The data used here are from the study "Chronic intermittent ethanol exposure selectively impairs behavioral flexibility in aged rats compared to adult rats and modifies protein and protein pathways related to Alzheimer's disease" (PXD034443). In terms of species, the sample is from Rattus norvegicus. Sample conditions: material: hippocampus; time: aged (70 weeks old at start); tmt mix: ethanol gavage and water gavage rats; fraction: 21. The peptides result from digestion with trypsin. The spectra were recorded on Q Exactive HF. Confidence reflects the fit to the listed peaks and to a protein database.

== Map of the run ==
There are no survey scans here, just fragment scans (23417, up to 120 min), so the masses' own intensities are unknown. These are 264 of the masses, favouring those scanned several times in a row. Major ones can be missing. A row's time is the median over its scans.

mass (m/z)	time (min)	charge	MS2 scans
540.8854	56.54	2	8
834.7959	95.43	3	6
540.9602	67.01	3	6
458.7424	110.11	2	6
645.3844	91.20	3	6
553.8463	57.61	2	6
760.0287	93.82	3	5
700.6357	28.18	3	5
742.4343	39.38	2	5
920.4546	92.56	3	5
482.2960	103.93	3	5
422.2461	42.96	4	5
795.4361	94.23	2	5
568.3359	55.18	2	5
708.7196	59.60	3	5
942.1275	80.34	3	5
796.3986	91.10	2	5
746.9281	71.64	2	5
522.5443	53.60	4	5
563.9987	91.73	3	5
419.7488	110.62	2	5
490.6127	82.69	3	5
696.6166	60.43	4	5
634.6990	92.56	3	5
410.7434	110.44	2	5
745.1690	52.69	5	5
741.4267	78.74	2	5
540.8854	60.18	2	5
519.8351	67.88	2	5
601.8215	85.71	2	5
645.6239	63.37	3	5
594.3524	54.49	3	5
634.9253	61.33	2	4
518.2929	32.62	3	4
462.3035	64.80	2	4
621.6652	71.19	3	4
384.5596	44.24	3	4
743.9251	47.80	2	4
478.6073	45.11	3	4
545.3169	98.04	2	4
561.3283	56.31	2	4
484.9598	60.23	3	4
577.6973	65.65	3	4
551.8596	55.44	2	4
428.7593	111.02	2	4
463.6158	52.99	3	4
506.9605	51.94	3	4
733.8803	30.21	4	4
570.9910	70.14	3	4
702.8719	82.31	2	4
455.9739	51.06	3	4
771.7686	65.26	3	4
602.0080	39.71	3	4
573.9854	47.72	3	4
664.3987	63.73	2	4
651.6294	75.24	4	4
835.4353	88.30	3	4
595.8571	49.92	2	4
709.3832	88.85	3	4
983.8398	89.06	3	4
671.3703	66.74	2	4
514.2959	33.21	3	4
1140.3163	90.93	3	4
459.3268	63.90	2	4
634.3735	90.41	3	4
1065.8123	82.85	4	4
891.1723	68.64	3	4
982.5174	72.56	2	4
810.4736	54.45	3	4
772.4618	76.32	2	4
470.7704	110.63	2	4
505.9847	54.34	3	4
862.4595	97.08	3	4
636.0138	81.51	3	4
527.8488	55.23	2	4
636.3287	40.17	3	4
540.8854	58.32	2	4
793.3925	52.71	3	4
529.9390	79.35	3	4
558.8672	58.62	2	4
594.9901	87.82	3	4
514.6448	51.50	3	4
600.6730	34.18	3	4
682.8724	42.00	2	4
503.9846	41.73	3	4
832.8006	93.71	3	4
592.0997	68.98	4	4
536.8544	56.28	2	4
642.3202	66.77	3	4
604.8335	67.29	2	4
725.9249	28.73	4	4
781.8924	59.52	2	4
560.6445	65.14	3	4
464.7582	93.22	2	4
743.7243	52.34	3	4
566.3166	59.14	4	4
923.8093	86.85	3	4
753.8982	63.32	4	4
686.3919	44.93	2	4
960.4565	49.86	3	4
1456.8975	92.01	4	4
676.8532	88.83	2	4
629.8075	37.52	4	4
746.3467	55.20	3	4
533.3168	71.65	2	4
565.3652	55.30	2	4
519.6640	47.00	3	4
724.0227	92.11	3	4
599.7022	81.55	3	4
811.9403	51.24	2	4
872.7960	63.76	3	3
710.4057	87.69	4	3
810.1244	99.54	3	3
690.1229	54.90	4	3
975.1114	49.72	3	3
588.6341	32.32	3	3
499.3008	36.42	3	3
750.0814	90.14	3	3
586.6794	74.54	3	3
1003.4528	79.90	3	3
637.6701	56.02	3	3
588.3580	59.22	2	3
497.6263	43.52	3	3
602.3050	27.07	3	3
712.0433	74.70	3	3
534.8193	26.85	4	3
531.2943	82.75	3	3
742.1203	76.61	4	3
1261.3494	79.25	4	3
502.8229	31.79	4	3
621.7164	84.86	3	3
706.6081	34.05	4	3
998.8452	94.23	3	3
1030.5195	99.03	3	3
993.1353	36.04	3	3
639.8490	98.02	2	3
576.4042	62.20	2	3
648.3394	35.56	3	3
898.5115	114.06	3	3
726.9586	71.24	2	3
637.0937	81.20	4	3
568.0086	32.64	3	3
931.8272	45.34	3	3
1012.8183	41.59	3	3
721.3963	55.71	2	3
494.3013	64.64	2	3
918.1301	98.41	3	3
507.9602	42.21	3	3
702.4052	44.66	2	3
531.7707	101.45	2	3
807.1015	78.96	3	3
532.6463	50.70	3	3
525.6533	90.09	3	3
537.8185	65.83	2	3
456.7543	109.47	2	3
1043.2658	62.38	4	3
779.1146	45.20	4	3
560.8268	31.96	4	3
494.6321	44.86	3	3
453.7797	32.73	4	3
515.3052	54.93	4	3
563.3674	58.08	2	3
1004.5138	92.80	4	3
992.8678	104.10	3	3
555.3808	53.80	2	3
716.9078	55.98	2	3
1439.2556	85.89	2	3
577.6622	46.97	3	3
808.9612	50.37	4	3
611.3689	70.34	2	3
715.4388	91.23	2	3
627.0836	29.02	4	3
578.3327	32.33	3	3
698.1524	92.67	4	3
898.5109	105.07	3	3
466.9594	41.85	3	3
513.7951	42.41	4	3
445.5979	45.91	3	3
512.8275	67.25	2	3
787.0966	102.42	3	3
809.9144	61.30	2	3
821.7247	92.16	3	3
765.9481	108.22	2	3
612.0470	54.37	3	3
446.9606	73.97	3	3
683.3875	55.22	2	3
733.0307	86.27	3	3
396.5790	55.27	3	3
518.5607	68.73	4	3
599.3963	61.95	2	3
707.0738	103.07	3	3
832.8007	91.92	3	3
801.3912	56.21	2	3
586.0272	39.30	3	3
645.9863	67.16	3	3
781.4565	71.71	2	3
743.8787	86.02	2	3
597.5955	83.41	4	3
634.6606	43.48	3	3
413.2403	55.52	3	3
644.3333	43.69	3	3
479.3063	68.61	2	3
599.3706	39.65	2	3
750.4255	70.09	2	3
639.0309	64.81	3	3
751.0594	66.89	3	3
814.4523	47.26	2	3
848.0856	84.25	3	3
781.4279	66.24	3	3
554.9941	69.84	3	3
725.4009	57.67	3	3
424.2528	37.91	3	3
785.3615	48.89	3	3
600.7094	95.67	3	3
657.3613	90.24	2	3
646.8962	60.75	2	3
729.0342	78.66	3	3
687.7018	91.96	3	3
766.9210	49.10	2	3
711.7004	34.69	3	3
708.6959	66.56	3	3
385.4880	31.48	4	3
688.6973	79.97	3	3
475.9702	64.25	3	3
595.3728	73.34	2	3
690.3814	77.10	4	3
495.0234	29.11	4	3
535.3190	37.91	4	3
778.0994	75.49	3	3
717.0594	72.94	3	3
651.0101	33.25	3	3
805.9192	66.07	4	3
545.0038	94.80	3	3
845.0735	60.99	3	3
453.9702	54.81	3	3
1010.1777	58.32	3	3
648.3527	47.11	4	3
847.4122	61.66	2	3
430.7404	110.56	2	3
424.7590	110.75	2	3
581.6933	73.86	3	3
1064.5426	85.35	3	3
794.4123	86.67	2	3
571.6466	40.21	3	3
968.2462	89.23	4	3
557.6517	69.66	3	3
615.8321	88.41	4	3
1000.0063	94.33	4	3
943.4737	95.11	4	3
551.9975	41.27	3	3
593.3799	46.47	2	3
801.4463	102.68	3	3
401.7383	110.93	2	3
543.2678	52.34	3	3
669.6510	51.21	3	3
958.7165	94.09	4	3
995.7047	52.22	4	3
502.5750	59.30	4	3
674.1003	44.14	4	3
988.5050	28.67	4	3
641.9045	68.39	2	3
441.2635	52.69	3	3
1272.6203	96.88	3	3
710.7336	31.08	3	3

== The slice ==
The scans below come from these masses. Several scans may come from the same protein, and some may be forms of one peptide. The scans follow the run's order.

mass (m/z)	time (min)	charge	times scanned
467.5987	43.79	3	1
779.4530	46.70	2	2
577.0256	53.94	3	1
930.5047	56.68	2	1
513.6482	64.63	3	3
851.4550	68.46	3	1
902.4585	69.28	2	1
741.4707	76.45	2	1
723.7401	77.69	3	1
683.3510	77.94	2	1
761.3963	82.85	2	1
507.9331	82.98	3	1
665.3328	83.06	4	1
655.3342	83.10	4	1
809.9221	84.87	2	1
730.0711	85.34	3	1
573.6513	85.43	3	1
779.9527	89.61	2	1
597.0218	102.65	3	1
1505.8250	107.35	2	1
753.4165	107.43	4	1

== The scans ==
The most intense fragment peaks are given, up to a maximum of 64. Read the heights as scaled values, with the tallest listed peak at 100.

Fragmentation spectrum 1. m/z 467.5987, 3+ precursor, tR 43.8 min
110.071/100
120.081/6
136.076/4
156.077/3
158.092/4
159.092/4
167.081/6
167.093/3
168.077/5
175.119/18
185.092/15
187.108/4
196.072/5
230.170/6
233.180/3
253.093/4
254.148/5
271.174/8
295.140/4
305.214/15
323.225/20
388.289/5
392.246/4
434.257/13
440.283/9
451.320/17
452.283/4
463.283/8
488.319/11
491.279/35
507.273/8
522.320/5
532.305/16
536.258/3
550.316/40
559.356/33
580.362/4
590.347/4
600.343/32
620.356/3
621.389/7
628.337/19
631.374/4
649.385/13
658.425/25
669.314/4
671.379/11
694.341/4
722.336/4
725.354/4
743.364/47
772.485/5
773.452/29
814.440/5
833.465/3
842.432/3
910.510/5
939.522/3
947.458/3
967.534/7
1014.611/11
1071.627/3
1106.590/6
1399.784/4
First choice: [TMTpro]-EGHDVASLLR
Assignment confidence: almost certain
Source protein: Hexokinase-1 (Hk1, P05708)
Annotated peaks: 175.119 y1, 488.319 y4, 559.356 y5, 658.425 y6, 773.452 y7, 910.510 y8, 967.534 y9, 434.257 b1, 491.279 b2, 628.337 b3, 743.364 b4, 842.432 b5, 158.092 y1-NH3, 271.174 y2-NH3, 725.354 b4-H2O, 463.283 a2, 600.343 a3, 814.440 a5, 253.093 internal-HD, 110.071 imm. H, 305.214 whole tag

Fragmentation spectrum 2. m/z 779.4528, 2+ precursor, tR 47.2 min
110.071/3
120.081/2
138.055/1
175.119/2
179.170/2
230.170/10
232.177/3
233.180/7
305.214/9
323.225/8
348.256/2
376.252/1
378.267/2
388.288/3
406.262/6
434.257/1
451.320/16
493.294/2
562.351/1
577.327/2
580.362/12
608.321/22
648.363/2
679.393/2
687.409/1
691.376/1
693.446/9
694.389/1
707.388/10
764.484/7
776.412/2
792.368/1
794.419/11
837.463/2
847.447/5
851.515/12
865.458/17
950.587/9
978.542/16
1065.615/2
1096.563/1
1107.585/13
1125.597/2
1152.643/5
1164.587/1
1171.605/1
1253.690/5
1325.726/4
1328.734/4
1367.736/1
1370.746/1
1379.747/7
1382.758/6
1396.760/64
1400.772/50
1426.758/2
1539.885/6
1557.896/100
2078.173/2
First choice: [TMTpro]-TSDVSAIEK[TMTpro]
Assignment confidence: almost certain
Source protein: Hexokinase-1 (Hk1, P05708)
Annotated peaks: 451.320 y1, 580.362 y2, 693.446 y3, 764.484 y4, 851.515 y5, 950.587 y6, 1065.615 y7, 1152.643 y8, 406.262 b1, 493.294 b2, 608.321 b3, 707.388 b4, 794.419 b5, 865.458 b6, 978.542 b7, 1107.585 b8, 562.351 y2-H2O, 776.412 b5-H2O, 847.447 b6-H2O, 378.267 a1, 679.393 a4, 837.463 a6, 1557.896 precursor, 305.214 whole tag

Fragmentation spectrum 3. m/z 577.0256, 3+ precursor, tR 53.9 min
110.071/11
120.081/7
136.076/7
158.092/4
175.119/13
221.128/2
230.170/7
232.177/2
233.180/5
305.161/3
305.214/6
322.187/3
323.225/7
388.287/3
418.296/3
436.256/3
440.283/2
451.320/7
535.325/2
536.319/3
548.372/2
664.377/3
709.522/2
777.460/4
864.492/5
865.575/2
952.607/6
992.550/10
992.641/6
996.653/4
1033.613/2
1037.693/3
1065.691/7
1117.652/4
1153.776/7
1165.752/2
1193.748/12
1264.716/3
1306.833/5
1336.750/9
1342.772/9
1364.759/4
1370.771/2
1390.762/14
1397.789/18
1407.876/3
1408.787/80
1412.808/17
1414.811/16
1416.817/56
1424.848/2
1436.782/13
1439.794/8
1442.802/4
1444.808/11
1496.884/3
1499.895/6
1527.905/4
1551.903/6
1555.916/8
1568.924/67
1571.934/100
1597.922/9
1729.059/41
First choice: [TMTpro]-K[TMTpro]QSLQLTFR
Assignment confidence: highly likely
Source protein: Zinc finger ZZ-type and EF-hand domain containing 1 (Zzef1, D3ZG78)
Annotated peaks: 175.119 y1, 322.187 y2, 536.319 y4, 664.377 y5, 777.460 y6, 864.492 y7, 992.550 y8, 865.575 b2, 952.607 b3, 1065.691 b4, 1193.748 b5, 1306.833 b6, 1407.876 b7, 158.092 y1-NH3, 305.161 y2-NH3, 709.522 a1, 1037.693 a4, 1165.752 a5, 1729.059 precursor, 120.081 imm. F, 305.214 whole tag

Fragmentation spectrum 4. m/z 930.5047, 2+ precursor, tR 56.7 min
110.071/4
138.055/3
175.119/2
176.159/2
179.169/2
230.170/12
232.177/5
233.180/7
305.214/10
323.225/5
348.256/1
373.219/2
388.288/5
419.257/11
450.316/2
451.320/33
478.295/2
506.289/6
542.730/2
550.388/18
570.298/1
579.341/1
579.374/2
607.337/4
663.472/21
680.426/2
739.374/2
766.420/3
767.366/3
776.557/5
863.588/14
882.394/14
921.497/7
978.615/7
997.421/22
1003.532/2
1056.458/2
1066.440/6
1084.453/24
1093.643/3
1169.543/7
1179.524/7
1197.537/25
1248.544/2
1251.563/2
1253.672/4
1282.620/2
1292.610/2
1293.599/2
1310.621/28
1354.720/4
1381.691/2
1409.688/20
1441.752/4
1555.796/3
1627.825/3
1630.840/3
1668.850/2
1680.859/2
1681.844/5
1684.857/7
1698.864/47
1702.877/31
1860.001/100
First choice: [TMTpro]-NSTC[Carbamidomethyl]DDSILVK[TMTpro]
Assignment confidence: almost certain
Source protein: Hexokinase-1 (Hk1, P05708)
Annotated peaks: 451.320 y1, 550.388 y2, 663.472 y3, 776.557 y4, 863.588 y5, 978.615 y6, 1093.643 y7, 1253.672 y8, 1354.720 y9, 1441.752 y10, 419.257 b1, 506.289 b2, 607.337 b3, 767.366 b4, 882.394 b5, 997.421 b6, 1084.453 b7, 1197.537 b8, 1310.621 b9, 1409.688 b10, 1066.440 b7-H2O, 1179.524 b8-H2O, 1292.610 b9-H2O, 1293.599 b9-NH3, 478.295 a2, 579.341 a3, 739.374 a4, 1056.458 a7, 1169.543 a8, 1282.620 a9, 1381.691 a10, 921.497 precursor-H2O++, 1860.001 precursor, 305.214 whole tag

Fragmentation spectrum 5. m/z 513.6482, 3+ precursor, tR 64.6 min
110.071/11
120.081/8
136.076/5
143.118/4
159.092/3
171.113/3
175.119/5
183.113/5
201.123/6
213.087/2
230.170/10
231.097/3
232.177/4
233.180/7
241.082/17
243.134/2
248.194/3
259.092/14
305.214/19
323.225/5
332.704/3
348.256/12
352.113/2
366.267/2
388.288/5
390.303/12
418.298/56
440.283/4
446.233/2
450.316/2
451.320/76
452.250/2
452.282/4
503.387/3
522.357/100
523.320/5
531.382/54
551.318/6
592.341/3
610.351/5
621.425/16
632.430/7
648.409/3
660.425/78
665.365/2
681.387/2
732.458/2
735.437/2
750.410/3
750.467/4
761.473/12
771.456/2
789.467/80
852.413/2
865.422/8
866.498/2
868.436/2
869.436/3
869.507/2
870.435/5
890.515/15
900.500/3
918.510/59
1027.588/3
First choice: [TMTpro]-LLEEEVAK[TMTpro]
Assignment confidence: almost certain
Source protein: Rat GCP360 (Golgb1, Q63714)
Annotated peaks: 451.320 y1, 522.357 y2, 621.425 y3, 750.467 y4, 418.298 b1, 531.382 b2, 660.425 b3, 789.467 b4, 918.510 b5, 732.458 y4-H2O, 771.456 b4-H2O, 900.500 b5-H2O, 390.303 a1, 503.387 a2, 632.430 a3, 761.473 a4, 890.515 a5, 143.118 internal-VA-CO, 171.113 internal-VA, 231.097 internal-EE-CO, 241.082 internal-EE-H2O, 243.134 internal-LE, 259.092 internal-EE, 305.214 whole tag

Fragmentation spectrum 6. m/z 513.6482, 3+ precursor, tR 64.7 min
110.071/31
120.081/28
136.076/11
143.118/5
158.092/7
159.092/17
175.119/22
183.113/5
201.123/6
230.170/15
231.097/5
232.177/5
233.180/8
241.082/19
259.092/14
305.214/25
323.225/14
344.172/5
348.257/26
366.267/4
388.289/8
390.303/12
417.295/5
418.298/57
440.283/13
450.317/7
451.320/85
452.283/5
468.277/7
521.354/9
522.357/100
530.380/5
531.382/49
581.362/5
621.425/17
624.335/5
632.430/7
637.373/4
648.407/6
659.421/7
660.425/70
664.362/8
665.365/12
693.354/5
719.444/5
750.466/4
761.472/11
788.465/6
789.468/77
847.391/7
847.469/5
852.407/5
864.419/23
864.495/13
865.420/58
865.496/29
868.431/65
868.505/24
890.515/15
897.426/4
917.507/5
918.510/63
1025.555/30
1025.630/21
Same precursor as scan 5 and at about the same time. Recurring here: that scan's b2, b3, b4, b5, y1, y2, y3 and y4.
First choice: [TMTpro]-LLEEEVAK[TMTpro]
Assignment confidence: almost certain
Source protein: Rat GCP360 (Golgb1, Q63714)
Annotated peaks: 451.320 y1, 522.357 y2, 621.425 y3, 750.466 y4, 418.298 b1, 531.382 b2, 660.425 b3, 789.468 b4, 918.510 b5, 390.303 a1, 632.430 a3, 761.472 a4, 890.515 a5, 231.097 internal-EE-CO, 241.082 internal-EE-H2O, 259.092 internal-EE, 305.214 whole tag

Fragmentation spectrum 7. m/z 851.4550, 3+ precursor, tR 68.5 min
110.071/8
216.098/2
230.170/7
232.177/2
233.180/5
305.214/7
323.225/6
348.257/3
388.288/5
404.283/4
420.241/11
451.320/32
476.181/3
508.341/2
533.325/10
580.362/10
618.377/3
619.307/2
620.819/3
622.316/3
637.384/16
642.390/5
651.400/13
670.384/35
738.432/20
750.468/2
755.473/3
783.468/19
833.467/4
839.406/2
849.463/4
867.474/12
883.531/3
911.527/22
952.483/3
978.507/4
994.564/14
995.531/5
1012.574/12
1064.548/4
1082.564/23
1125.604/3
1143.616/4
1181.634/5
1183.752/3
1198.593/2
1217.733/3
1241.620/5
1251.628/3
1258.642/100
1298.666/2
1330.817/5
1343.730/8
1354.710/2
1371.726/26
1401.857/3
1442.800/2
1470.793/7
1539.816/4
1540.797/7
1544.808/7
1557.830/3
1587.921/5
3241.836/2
First choice: [TMTpro]-DIHIQTMDLVSQETGEK[TMTpro]
Assignment confidence: almost certain
Source protein: STE20-like serine/threonine-protein kinase (Slk, O08815)
Annotated peaks: 451.320 y1, 580.362 y2, 637.384 y3, 738.432 y4, 867.474 y5, 995.531 y6, 1082.564 y7, 1181.634 y8, 1540.797 y11, 420.241 b1, 533.325 b2, 670.384 b3, 783.468 b4, 911.527 b5, 1012.574 b6, 1143.616 b7, 1258.642 b8, 1371.726 b9, 1470.793 b10, 1557.830 b11, 849.463 y5-H2O, 978.507 y6-NH3, 1064.548 y7-H2O, 994.564 b6-H2O, 1125.604 b7-H2O, 1241.620 b8-NH3, 620.819 b8-H2O++, 1354.710 b9-NH3, 1539.816 b11-H2O, 642.390 a3, 755.473 a4, 883.531 a5, 1343.730 a9, 1442.800 a10, 216.098 internal-SQ, 476.181 internal-QTMD, 110.071 imm. H, 305.214 whole tag

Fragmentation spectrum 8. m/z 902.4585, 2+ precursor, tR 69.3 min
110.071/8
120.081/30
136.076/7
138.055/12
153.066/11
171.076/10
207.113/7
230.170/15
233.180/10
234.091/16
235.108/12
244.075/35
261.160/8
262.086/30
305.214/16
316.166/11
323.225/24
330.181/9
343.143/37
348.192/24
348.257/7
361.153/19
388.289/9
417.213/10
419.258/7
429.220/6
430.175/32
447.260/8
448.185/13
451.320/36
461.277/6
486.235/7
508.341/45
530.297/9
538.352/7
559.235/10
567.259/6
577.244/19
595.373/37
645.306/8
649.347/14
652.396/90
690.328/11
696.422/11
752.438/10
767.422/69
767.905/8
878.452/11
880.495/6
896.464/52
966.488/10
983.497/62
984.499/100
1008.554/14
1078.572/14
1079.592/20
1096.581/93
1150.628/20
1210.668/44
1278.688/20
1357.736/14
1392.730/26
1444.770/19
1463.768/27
First choice: C[Carbamidomethyl]TVSFLLSEDGSGK[TMTpro]
Assignment confidence: almost certain
Source protein: Hexokinase-1 (Hk1, P05708)
Annotated peaks: 451.320 y1, 508.341 y2, 595.373 y3, 652.396 y4, 767.422 y5, 896.464 y6, 983.497 y7, 1096.581 y8, 262.086 b2, 361.153 b3, 448.185 b4, 878.452 y6-H2O, 1078.572 y8-H2O, 244.075 b2-H2O, 343.143 b3-H2O, 430.175 b4-H2O, 577.244 b5-H2O, 690.328 b6-H2O, 234.091 a2, 207.113 internal-SF-CO, 235.108 internal-SF, 261.160 internal-FL, 330.181 internal-SFL-H2O, 348.192 internal-SFL, 447.260 internal-VSFL, 461.277 internal-SFLL, 120.081 imm. F, 305.214 whole tag

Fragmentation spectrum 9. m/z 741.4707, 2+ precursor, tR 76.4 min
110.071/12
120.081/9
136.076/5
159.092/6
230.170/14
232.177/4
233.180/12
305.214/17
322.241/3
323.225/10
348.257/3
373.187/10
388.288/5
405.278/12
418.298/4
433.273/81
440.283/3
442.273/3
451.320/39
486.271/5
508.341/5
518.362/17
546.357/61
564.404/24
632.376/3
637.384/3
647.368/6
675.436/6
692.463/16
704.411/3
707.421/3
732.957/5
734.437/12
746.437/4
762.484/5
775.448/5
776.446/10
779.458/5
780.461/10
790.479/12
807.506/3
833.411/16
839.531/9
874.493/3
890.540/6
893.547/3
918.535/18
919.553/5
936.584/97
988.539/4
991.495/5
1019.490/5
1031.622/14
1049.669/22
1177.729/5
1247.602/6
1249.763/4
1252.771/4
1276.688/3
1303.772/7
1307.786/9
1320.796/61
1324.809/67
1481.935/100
First choice: [TMTpro]-QLPFQLK[TMTpro]
Assignment confidence: almost certain
Source protein: Zinc finger ZZ-type and EF-hand domain containing 1 (Zzef1, D3ZG78)
Annotated peaks: 451.320 y1, 564.404 y2, 692.463 y3, 839.531 y4, 936.584 y5, 1049.669 y6, 433.273 b1, 546.357 b2, 790.479 b4, 918.535 b5, 1031.622 b6, 675.436 y3-NH3, 919.553 y5-NH3, 405.278 a1, 518.362 a2, 762.484 a4, 890.540 a5, 732.957 precursor-NH3++, 1481.935 precursor, 373.187 internal-PFQ, 486.271 internal-LPFQ, 120.081 imm. F, 305.214 whole tag

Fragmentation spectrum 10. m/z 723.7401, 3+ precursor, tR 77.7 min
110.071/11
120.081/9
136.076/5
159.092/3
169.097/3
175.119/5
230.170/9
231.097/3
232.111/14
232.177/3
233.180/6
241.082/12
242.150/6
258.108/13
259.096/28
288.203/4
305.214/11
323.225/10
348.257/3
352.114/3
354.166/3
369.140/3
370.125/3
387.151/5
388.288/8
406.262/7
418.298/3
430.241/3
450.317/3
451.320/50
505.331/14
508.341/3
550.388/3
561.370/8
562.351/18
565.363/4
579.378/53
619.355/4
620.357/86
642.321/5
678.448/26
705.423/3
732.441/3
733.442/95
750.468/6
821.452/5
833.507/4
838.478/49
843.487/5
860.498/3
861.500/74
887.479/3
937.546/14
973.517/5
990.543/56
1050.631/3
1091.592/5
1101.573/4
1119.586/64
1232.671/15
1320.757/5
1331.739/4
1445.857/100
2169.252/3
First choice: [TMTpro]-TVDLQEELVC[Carbamidomethyl]VQK[TMTpro]
Assignment confidence: almost certain
Source protein: Rat GCP360 (Golgb1, Q63714)
Annotated peaks: 451.320 y1, 579.378 y2, 678.448 y3, 838.478 y4, 937.546 y5, 1050.631 y6, 406.262 b1, 505.331 b2, 620.357 b3, 733.442 b4, 861.500 b5, 990.543 b6, 1119.586 b7, 1232.671 b8, 1331.739 b9, 561.370 y2-H2O, 562.351 y2-NH3, 821.452 y4-NH3, 843.487 b5-H2O, 973.517 b6-NH3, 1101.573 b7-H2O, 833.507 a5, 1091.592 a7, 242.150 internal-LQ, 258.108 internal-QE, 369.140 internal-QEE-H2O, 387.151 internal-QEE, 305.214 whole tag

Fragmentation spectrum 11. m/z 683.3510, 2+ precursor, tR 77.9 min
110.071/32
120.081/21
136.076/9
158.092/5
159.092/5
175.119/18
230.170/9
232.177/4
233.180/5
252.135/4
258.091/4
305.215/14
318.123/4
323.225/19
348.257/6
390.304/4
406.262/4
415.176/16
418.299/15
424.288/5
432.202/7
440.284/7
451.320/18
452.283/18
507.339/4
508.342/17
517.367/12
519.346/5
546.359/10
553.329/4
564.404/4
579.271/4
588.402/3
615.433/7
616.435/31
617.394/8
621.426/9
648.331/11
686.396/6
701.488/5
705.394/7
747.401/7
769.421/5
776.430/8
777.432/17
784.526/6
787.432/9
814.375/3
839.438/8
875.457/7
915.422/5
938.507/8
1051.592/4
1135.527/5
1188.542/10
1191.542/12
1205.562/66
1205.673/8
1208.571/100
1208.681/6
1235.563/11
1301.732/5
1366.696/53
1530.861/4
First choice: [TMTpro]-FTFSFPC[Carbamidomethyl]R
Assignment confidence: more likely than not
Source protein: Hexokinase-1 (Hk1, P05708), if the peptide is right
Annotated peaks: 175.119 y1, 432.202 y3, 579.271 y4, 452.283 b1, 553.329 b2, 787.432 b4, 158.092 y1-NH3, 318.123 y2-NH3, 415.176 y3-NH3, 769.421 b4-H2O, 424.288 a1, 120.081 imm. F, 305.215 whole tag

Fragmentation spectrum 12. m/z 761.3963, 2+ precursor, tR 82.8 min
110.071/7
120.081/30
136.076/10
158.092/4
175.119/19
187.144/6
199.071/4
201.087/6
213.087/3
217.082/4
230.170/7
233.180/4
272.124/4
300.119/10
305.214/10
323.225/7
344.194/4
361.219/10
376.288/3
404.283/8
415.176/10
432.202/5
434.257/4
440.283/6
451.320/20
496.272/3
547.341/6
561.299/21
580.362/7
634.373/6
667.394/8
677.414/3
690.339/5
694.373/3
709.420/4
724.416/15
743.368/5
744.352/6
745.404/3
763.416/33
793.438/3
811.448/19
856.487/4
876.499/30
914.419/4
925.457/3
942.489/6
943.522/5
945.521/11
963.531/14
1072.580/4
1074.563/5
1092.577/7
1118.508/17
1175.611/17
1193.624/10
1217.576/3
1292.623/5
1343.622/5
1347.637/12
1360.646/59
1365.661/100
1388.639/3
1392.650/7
First choice: [TMTpro]-VGFTFSFPC[Carbamidomethyl]R
Assignment confidence: almost certain
Source protein: Hexokinase-1 (Hk1, P05708)
Annotated peaks: 175.119 y1, 432.202 y3, 914.419 y7, 1118.508 y9, 404.283 b1, 709.420 b4, 856.487 b5, 943.522 b6, 158.092 y1-NH3, 415.176 y3-NH3, 1072.580 b7-H2O, 376.288 a1, 120.081 imm. F, 305.214 whole tag

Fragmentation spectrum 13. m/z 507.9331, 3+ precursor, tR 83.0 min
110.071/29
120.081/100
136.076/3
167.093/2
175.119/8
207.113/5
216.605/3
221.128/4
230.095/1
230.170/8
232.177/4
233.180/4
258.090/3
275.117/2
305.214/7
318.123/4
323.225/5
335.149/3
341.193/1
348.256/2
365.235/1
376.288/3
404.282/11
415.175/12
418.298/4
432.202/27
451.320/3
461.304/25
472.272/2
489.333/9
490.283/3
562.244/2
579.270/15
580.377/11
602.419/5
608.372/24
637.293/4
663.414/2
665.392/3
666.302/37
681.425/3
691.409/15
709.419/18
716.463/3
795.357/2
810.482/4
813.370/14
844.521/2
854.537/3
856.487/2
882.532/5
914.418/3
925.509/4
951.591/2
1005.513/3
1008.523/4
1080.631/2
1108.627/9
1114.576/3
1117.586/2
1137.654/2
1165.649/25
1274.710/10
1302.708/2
Same neutral mass as scan 12, at another charge and at about the same time. Recurring here: that scan's b1, b4, b5, y1, y3 and y7.
First choice: [TMTpro]-VGFTFSFPC[Carbamidomethyl]R
Assignment confidence: almost certain
Source protein: Hexokinase-1 (Hk1, P05708)
Annotated peaks: 175.119 y1, 335.149 y2, 432.202 y3, 216.605 y3++, 579.270 y4, 666.302 y5, 813.370 y6, 914.418 y7, 404.282 b1, 461.304 b2, 608.372 b3, 709.419 b4, 856.487 b5, 318.123 y2-NH3, 415.175 y3-NH3, 562.244 y4-NH3, 795.357 y6-H2O, 691.409 b4-H2O, 925.509 b6-H2O, 376.288 a1, 580.377 a3, 681.425 a4, 230.095 internal-PC[Carbamidomethyl]-CO, 258.090 internal-PC[Carbamidomethyl], 120.081 imm. F, 305.214 whole tag

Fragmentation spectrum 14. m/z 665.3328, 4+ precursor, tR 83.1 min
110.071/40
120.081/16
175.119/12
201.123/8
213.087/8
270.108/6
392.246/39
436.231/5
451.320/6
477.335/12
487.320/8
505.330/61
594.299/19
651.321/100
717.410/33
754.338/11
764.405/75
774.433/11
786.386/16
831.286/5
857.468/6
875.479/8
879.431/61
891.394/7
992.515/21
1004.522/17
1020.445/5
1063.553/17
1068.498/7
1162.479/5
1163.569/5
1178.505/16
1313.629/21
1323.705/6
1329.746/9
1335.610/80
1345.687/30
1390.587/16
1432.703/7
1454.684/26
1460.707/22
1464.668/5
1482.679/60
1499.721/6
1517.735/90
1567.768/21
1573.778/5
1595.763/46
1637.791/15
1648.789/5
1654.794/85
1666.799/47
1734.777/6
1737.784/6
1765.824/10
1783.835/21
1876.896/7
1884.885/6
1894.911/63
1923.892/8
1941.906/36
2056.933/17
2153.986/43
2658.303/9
First choice: [TMTpro]-SIPDGTEHGDFLALDLGGTNFR with a sodium ion in place of a proton (+21.982 Da) (unlocalised)
Assignment confidence: highly likely
Source protein: Hexokinase-1 (Hk1, P05708)
Annotated peaks: 175.119 y1, 436.231 y3, 594.299 y5, 651.321 y6, 764.405 y7, 879.431 y8, 992.515 y9, 1063.553 y10, 1323.705 y12, 1460.707 y13, 1517.735 y14, 1654.794 y15, 1783.835 y16, 1884.885 y17, 1941.906 y18, 2056.933 y19, 2153.986 y20, 392.246 b1, 505.330 b2, 717.410 b4, 774.433 b5, 875.479 b6, 1004.522 b7, 1335.610 b10, 1482.679 b11, 1595.763 b12, 1666.799 b13, 1894.911 b15, 1499.721 y14-H2O, 1765.824 y16-H2O, 1923.892 y18-H2O, 1068.498 y20-H2O++, 487.320 b2-H2O, 857.468 b6-H2O, 1464.668 b11-H2O, 1648.789 b13-H2O, 1876.896 b15-H2O, 477.335 a2, 1454.684 a11, 1567.768 a12, 2658.303 precursor, 213.087 internal-PD, 270.108 internal-PDG, 110.071 imm. H, 120.081 imm. F

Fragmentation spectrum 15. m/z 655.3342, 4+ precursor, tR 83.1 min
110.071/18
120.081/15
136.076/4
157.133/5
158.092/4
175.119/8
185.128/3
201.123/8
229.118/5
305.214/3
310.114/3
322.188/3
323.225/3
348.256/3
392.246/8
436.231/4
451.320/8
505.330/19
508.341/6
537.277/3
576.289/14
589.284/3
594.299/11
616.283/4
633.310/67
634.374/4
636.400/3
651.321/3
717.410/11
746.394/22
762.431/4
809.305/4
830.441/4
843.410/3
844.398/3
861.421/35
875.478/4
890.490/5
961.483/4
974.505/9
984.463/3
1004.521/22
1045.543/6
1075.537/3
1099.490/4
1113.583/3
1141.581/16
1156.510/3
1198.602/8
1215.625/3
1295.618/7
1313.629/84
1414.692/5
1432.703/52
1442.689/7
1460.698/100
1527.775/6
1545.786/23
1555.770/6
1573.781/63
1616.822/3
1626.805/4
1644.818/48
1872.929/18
First choice: no confident match

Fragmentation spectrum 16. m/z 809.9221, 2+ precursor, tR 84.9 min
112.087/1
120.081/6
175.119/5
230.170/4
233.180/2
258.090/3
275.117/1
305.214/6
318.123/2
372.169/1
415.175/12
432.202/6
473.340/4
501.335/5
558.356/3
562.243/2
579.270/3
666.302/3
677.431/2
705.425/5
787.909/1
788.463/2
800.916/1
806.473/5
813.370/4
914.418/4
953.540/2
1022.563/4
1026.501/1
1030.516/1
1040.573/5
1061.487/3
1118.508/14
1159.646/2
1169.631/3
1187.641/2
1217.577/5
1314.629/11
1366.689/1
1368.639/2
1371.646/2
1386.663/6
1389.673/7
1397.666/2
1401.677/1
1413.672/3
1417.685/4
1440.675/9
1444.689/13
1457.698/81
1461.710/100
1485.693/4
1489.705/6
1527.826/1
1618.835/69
Compared with scan 12, this peptide measures about 97.05 Da heavier. Recurring here: scan 12's y1, y3, y7 and y9. Shifted by that mass: that scan's b1 to 501.335 (b2 here), b4 to 806.473 (b5 here), b5 to 953.540 (b6 here), b6 to 1040.573 (b7 here).
First choice: [TMTpro]-PVGFTFSFPC[Carbamidomethyl]R
Assignment confidence: almost certain
Source protein: Hexokinase-1 (Hk1, P05708)
Annotated peaks: 175.119 y1, 432.202 y3, 579.270 y4, 666.302 y5, 813.370 y6, 914.418 y7, 1061.487 y8, 1118.508 y9, 1217.577 y10, 501.335 b2, 558.356 b3, 705.425 b4, 806.473 b5, 953.540 b6, 1040.573 b7, 1187.641 b8, 318.123 y2-NH3, 415.175 y3-NH3, 562.243 y4-NH3, 788.463 b5-H2O, 1022.563 b7-H2O, 1169.631 b8-H2O, 473.340 a2, 677.431 a4, 1159.646 a8, 800.916 precursor-H2O++, 1618.835 precursor, 112.087 imm. R-NH3, 120.081 imm. F, 305.214 whole tag

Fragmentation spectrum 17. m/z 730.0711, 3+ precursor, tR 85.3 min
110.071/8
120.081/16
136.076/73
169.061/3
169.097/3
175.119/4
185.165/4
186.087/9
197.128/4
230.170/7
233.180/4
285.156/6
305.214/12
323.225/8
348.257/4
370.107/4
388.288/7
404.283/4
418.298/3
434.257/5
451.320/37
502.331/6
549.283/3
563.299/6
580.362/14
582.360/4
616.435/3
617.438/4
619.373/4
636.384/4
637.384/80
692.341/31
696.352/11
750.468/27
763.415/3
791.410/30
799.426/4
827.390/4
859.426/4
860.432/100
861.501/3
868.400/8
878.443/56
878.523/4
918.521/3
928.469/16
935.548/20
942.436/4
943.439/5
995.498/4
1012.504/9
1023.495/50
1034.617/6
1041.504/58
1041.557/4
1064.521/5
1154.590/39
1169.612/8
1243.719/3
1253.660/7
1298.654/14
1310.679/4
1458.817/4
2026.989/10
First choice: [TMTpro]-EEEVSYLVGQLGEK[TMTpro]
Assignment confidence: almost certain
Source protein: Rat GCP360 (Golgb1, Q63714)
Annotated peaks: 451.320 y1, 580.362 y2, 637.384 y3, 750.468 y4, 878.523 y5, 935.548 y6, 1034.617 y7, 434.257 b1, 563.299 b2, 692.341 b3, 791.410 b4, 878.443 b5, 1041.504 b6, 1154.590 b7, 1253.660 b8, 1310.679 b9, 619.373 y3-H2O, 861.501 y5-NH3, 918.521 y6-NH3, 860.432 b5-H2O, 1023.495 b6-H2O, 763.415 a4, 186.087 internal-GQ, 285.156 internal-VGQ, 136.076 imm. Y, 305.214 whole tag

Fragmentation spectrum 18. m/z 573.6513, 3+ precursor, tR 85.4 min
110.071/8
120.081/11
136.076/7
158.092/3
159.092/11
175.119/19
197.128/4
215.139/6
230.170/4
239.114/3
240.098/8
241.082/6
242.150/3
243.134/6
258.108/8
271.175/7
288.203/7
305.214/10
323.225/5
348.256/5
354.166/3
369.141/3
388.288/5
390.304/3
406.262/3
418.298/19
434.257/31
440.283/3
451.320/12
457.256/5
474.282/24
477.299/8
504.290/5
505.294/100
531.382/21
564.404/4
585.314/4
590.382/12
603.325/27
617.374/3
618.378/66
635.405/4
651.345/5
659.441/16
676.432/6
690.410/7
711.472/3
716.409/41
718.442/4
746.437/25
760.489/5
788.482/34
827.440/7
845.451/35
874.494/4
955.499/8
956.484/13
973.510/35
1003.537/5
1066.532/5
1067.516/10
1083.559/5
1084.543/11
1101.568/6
First choice: [TMTpro]-EALQQELEWLR
Assignment confidence: almost certain
Source protein: Rat GCP360 (Golgb1, Q63714)
Annotated peaks: 175.119 y1, 288.203 y2, 474.282 y3, 603.325 y4, 716.409 y5, 845.451 y6, 973.510 y7, 1101.568 y8, 434.257 b1, 505.294 b2, 618.378 b3, 746.437 b4, 874.494 b5, 1003.537 b6, 158.092 y1-NH3, 271.175 y2-NH3, 457.256 y3-NH3, 585.314 y4-H2O, 827.440 y6-H2O, 955.499 y7-H2O, 956.484 y7-NH3, 1083.559 y8-H2O, 1084.543 y8-NH3, 406.262 a1, 477.299 a2, 590.382 a3, 718.442 a4, 215.139 internal-EL-CO, 240.098 internal-QE-H2O, 242.150 internal-LQ, 243.134 internal-EL, 258.108 internal-QE, 159.092 imm. W, 305.214 whole tag

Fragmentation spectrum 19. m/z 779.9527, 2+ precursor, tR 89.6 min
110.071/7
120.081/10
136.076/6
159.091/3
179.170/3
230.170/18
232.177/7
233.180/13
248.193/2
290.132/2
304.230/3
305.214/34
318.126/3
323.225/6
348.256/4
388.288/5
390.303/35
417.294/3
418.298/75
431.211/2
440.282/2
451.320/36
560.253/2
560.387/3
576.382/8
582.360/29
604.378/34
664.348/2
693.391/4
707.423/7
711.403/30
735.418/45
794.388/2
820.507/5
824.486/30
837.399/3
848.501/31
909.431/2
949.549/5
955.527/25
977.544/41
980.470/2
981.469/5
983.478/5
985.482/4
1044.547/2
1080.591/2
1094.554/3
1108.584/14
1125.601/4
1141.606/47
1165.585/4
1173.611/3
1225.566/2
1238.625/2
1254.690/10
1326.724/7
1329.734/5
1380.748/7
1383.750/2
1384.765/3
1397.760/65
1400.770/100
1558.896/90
First choice: [TMTpro]-IWMLEMK[TMTpro]
Assignment confidence: almost certain
Source protein: Zinc finger ZZ-type and EF-hand domain containing 1 (Zzef1, D3ZG78)
Annotated peaks: 451.320 y1, 582.360 y2, 711.403 y3, 824.486 y4, 955.527 y5, 1141.606 y6, 418.298 b1, 604.378 b2, 735.418 b3, 848.501 b4, 977.544 b5, 1108.584 b6, 693.391 y3-H2O, 390.303 a1, 576.382 a2, 707.423 a3, 820.507 a4, 949.549 a5, 1080.591 a6, 1558.896 precursor, 290.132 internal-WM-CO, 318.126 internal-WM, 431.211 internal-WML, 560.253 internal-WMLE, 159.091 imm. W, 305.214 whole tag

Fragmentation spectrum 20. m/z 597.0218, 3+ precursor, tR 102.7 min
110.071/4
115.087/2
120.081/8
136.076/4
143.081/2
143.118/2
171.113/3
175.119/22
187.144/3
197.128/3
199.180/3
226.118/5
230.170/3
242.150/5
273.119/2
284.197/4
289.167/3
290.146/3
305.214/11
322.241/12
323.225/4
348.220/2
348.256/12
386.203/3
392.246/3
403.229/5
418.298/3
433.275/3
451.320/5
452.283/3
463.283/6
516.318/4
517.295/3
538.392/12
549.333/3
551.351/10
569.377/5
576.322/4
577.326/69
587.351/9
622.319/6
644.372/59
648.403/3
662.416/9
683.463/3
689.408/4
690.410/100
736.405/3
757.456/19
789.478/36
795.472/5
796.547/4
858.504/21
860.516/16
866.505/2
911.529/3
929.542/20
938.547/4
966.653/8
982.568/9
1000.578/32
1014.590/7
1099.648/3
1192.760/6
First choice: [TMTpro]-SANLVAATLGAILN[Deamidated]R
Assignment confidence: almost certain
Source protein: Hexokinase-1 (Hk1, P05708)
Annotated peaks: 175.119 y1, 290.146 y2, 403.229 y3, 516.318 y4, 587.351 y5, 644.372 y6, 757.456 y7, 858.504 y8, 929.542 y9, 1000.578 y10, 1099.648 y11, 392.246 b1, 463.283 b2, 577.326 b3, 690.410 b4, 789.478 b5, 860.516 b6, 273.119 y2-NH3, 386.203 y3-NH3, 911.529 y9-H2O, 982.568 y10-H2O, 1014.590 b8-H2O, 549.333 a3, 662.416 a4, 115.087 internal-AA-CO, 143.081 internal-AA, 143.118 internal-VA-CO, 171.113 internal-VA, 242.150 internal-VAA, 284.197 internal-LVA, 305.214 whole tag

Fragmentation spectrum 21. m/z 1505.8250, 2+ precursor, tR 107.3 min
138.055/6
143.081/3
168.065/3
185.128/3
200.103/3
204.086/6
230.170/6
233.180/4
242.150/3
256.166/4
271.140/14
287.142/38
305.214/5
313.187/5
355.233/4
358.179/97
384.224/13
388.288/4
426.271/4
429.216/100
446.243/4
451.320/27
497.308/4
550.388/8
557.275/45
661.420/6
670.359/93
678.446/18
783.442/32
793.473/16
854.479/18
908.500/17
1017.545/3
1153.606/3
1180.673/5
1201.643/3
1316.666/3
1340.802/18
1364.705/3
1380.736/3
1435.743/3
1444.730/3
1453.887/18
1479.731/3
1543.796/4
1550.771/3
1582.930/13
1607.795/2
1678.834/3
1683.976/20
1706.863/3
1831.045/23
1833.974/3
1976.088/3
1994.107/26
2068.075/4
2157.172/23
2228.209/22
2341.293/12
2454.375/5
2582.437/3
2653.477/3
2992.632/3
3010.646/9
First choice: [Acetyl]-MIAAQLLAYYFTELK[TMTpro]DDQVK[TMTpro]
Assignment confidence: almost certain
Source protein: Hexokinase-1 (Hk1, P05708)
Annotated peaks: 451.320 y1, 550.388 y2, 678.446 y3, 793.473 y4, 908.500 y5, 1340.802 y6, 1453.887 y7, 1582.930 y8, 1683.976 y9, 1831.045 y10, 1994.107 y11, 2157.172 y12, 2228.209 y13, 2341.293 y14, 2454.375 y15, 2582.437 y16, 2653.477 y17, 287.142 b2, 358.179 b3, 429.216 b4, 557.275 b5, 670.359 b6, 783.442 b7, 854.479 b8, 1017.545 b9, 661.420 y3-NH3, 1976.088 y11-H2O, 3010.646 precursor, 143.081 internal-AA, 185.128 internal-IA, 200.103 internal-AQ, 242.150 internal-QL, 256.166 internal-IAA, 271.140 internal-AAQ, 313.187 internal-AQL, 355.233 internal-QLL, 384.224 internal-IAAQ, 426.271 internal-AQLL, 305.214 whole tag

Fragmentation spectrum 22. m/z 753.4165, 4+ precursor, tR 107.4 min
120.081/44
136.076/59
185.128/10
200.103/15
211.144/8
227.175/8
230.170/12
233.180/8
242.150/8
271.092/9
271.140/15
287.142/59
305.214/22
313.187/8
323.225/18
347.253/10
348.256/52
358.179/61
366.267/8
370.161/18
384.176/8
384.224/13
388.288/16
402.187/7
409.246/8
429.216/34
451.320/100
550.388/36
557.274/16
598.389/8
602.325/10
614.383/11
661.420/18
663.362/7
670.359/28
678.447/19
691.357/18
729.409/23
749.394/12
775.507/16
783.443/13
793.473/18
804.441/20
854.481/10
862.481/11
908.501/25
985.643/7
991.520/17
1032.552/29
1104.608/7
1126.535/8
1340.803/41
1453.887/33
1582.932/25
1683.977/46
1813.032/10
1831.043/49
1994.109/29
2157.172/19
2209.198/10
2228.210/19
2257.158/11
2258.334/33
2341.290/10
Same neutral mass as scan 21, in a different charge state and at about the same time. Shared peaks include that scan's y7, y8, y9, y10, y11, y12, y13 and y14.
First choice: [Acetyl]-MIAAQLLAYYFTELK[TMTpro]DDQVK[TMTpro]
Assignment confidence: almost certain
Source protein: Hexokinase-1 (Hk1, P05708)
Annotated peaks: 451.320 y1, 550.388 y2, 678.447 y3, 793.473 y4, 908.501 y5, 1340.803 y6, 1453.887 y7, 1582.932 y8, 1683.977 y9, 1831.043 y10, 1994.109 y11, 2157.172 y12, 2228.210 y13, 2341.290 y14, 287.142 b2, 358.179 b3, 429.216 b4, 557.274 b5, 670.359 b6, 783.443 b7, 854.481 b8, 661.420 y3-NH3, 1813.032 y10-H2O, 185.128 internal-IA, 200.103 internal-AQ, 227.175 internal-LL, 242.150 internal-QL, 271.140 internal-AAQ, 313.187 internal-AQL, 384.224 internal-IAAQ, 663.362 internal-K[TMTpro]DD, 120.081 imm. F, 136.076 imm. Y, 305.214 whole tag

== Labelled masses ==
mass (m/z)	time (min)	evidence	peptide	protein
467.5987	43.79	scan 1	[TMTpro]-EGHDVASLLR	Hk1
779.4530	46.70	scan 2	[TMTpro]-TSDVSAIEK[TMTpro]	Hk1
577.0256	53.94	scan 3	[TMTpro]-K[TMTpro]QSLQLTFR	Zzef1
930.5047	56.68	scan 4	[TMTpro]-NSTC[Carbamidomethyl]DDSILVK[TMTpro]	Hk1
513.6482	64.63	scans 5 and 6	[TMTpro]-LLEEEVAK[TMTpro]	Golgb1
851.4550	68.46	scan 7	[TMTpro]-DIHIQTMDLVSQETGEK[TMTpro]	Slk
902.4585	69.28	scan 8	C[Carbamidomethyl]TVSFLLSEDGSGK[TMTpro]	Hk1
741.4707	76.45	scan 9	[TMTpro]-QLPFQLK[TMTpro]	Zzef1
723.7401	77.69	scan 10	[TMTpro]-TVDLQEELVC[Carbamidomethyl]VQK[TMTpro]	Golgb1
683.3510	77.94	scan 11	[TMTpro]-FTFSFPC[Carbamidomethyl]R (uncertain)	Hk1, if the peptide is right
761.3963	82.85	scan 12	[TMTpro]-VGFTFSFPC[Carbamidomethyl]R	Hk1
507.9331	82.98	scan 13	[TMTpro]-VGFTFSFPC[Carbamidomethyl]R	Hk1
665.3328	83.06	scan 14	[TMTpro]-SIPDGTEHGDFLALDLGGTNFR with a sodium ion in place of a proton (+21.982 Da) (unlocalised)	Hk1
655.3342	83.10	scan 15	unlabelled	-
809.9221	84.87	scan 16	[TMTpro]-PVGFTFSFPC[Carbamidomethyl]R	Hk1
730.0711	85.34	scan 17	[TMTpro]-EEEVSYLVGQLGEK[TMTpro]	Golgb1
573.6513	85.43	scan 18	[TMTpro]-EALQQELEWLR	Golgb1
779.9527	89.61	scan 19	[TMTpro]-IWMLEMK[TMTpro]	Zzef1
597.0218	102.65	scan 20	[TMTpro]-SANLVAATLGAILN[Deamidated]R	Hk1
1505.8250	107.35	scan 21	[Acetyl]-MIAAQLLAYYFTELK[TMTpro]DDQVK[TMTpro]	Hk1
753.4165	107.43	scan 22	[Acetyl]-MIAAQLLAYYFTELK[TMTpro]DDQVK[TMTpro]	Hk1

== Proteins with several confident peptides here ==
- Scans 1, 2, 4, 8, 12, 13, 14, 16, 20, 21 and 22: 9 peptides of Hexokinase-1 (Hk1, P05708). These scans cover residues 1-20, 149-159, 336-344, 382-396, 518-539, 629-638, 810-820 and 886-899 of its 918 residues. Scan 11 may belong here too.
- Scans 3, 9 and 19: 3 peptides of Zinc finger ZZ-type and EF-hand domain containing 1 (Zzef1, D3ZG78). These scans cover residues 890-898, 1383-1389 and 2236-2242 of its 2965 residues.
- Scans 5, 6, 10, 17 and 18: 4 peptides of Rat GCP360 (Golgb1, Q63714). These scans cover residues 925-935, 1342-1355, 1822-1829 and 2584-2596 of its 3187 residues.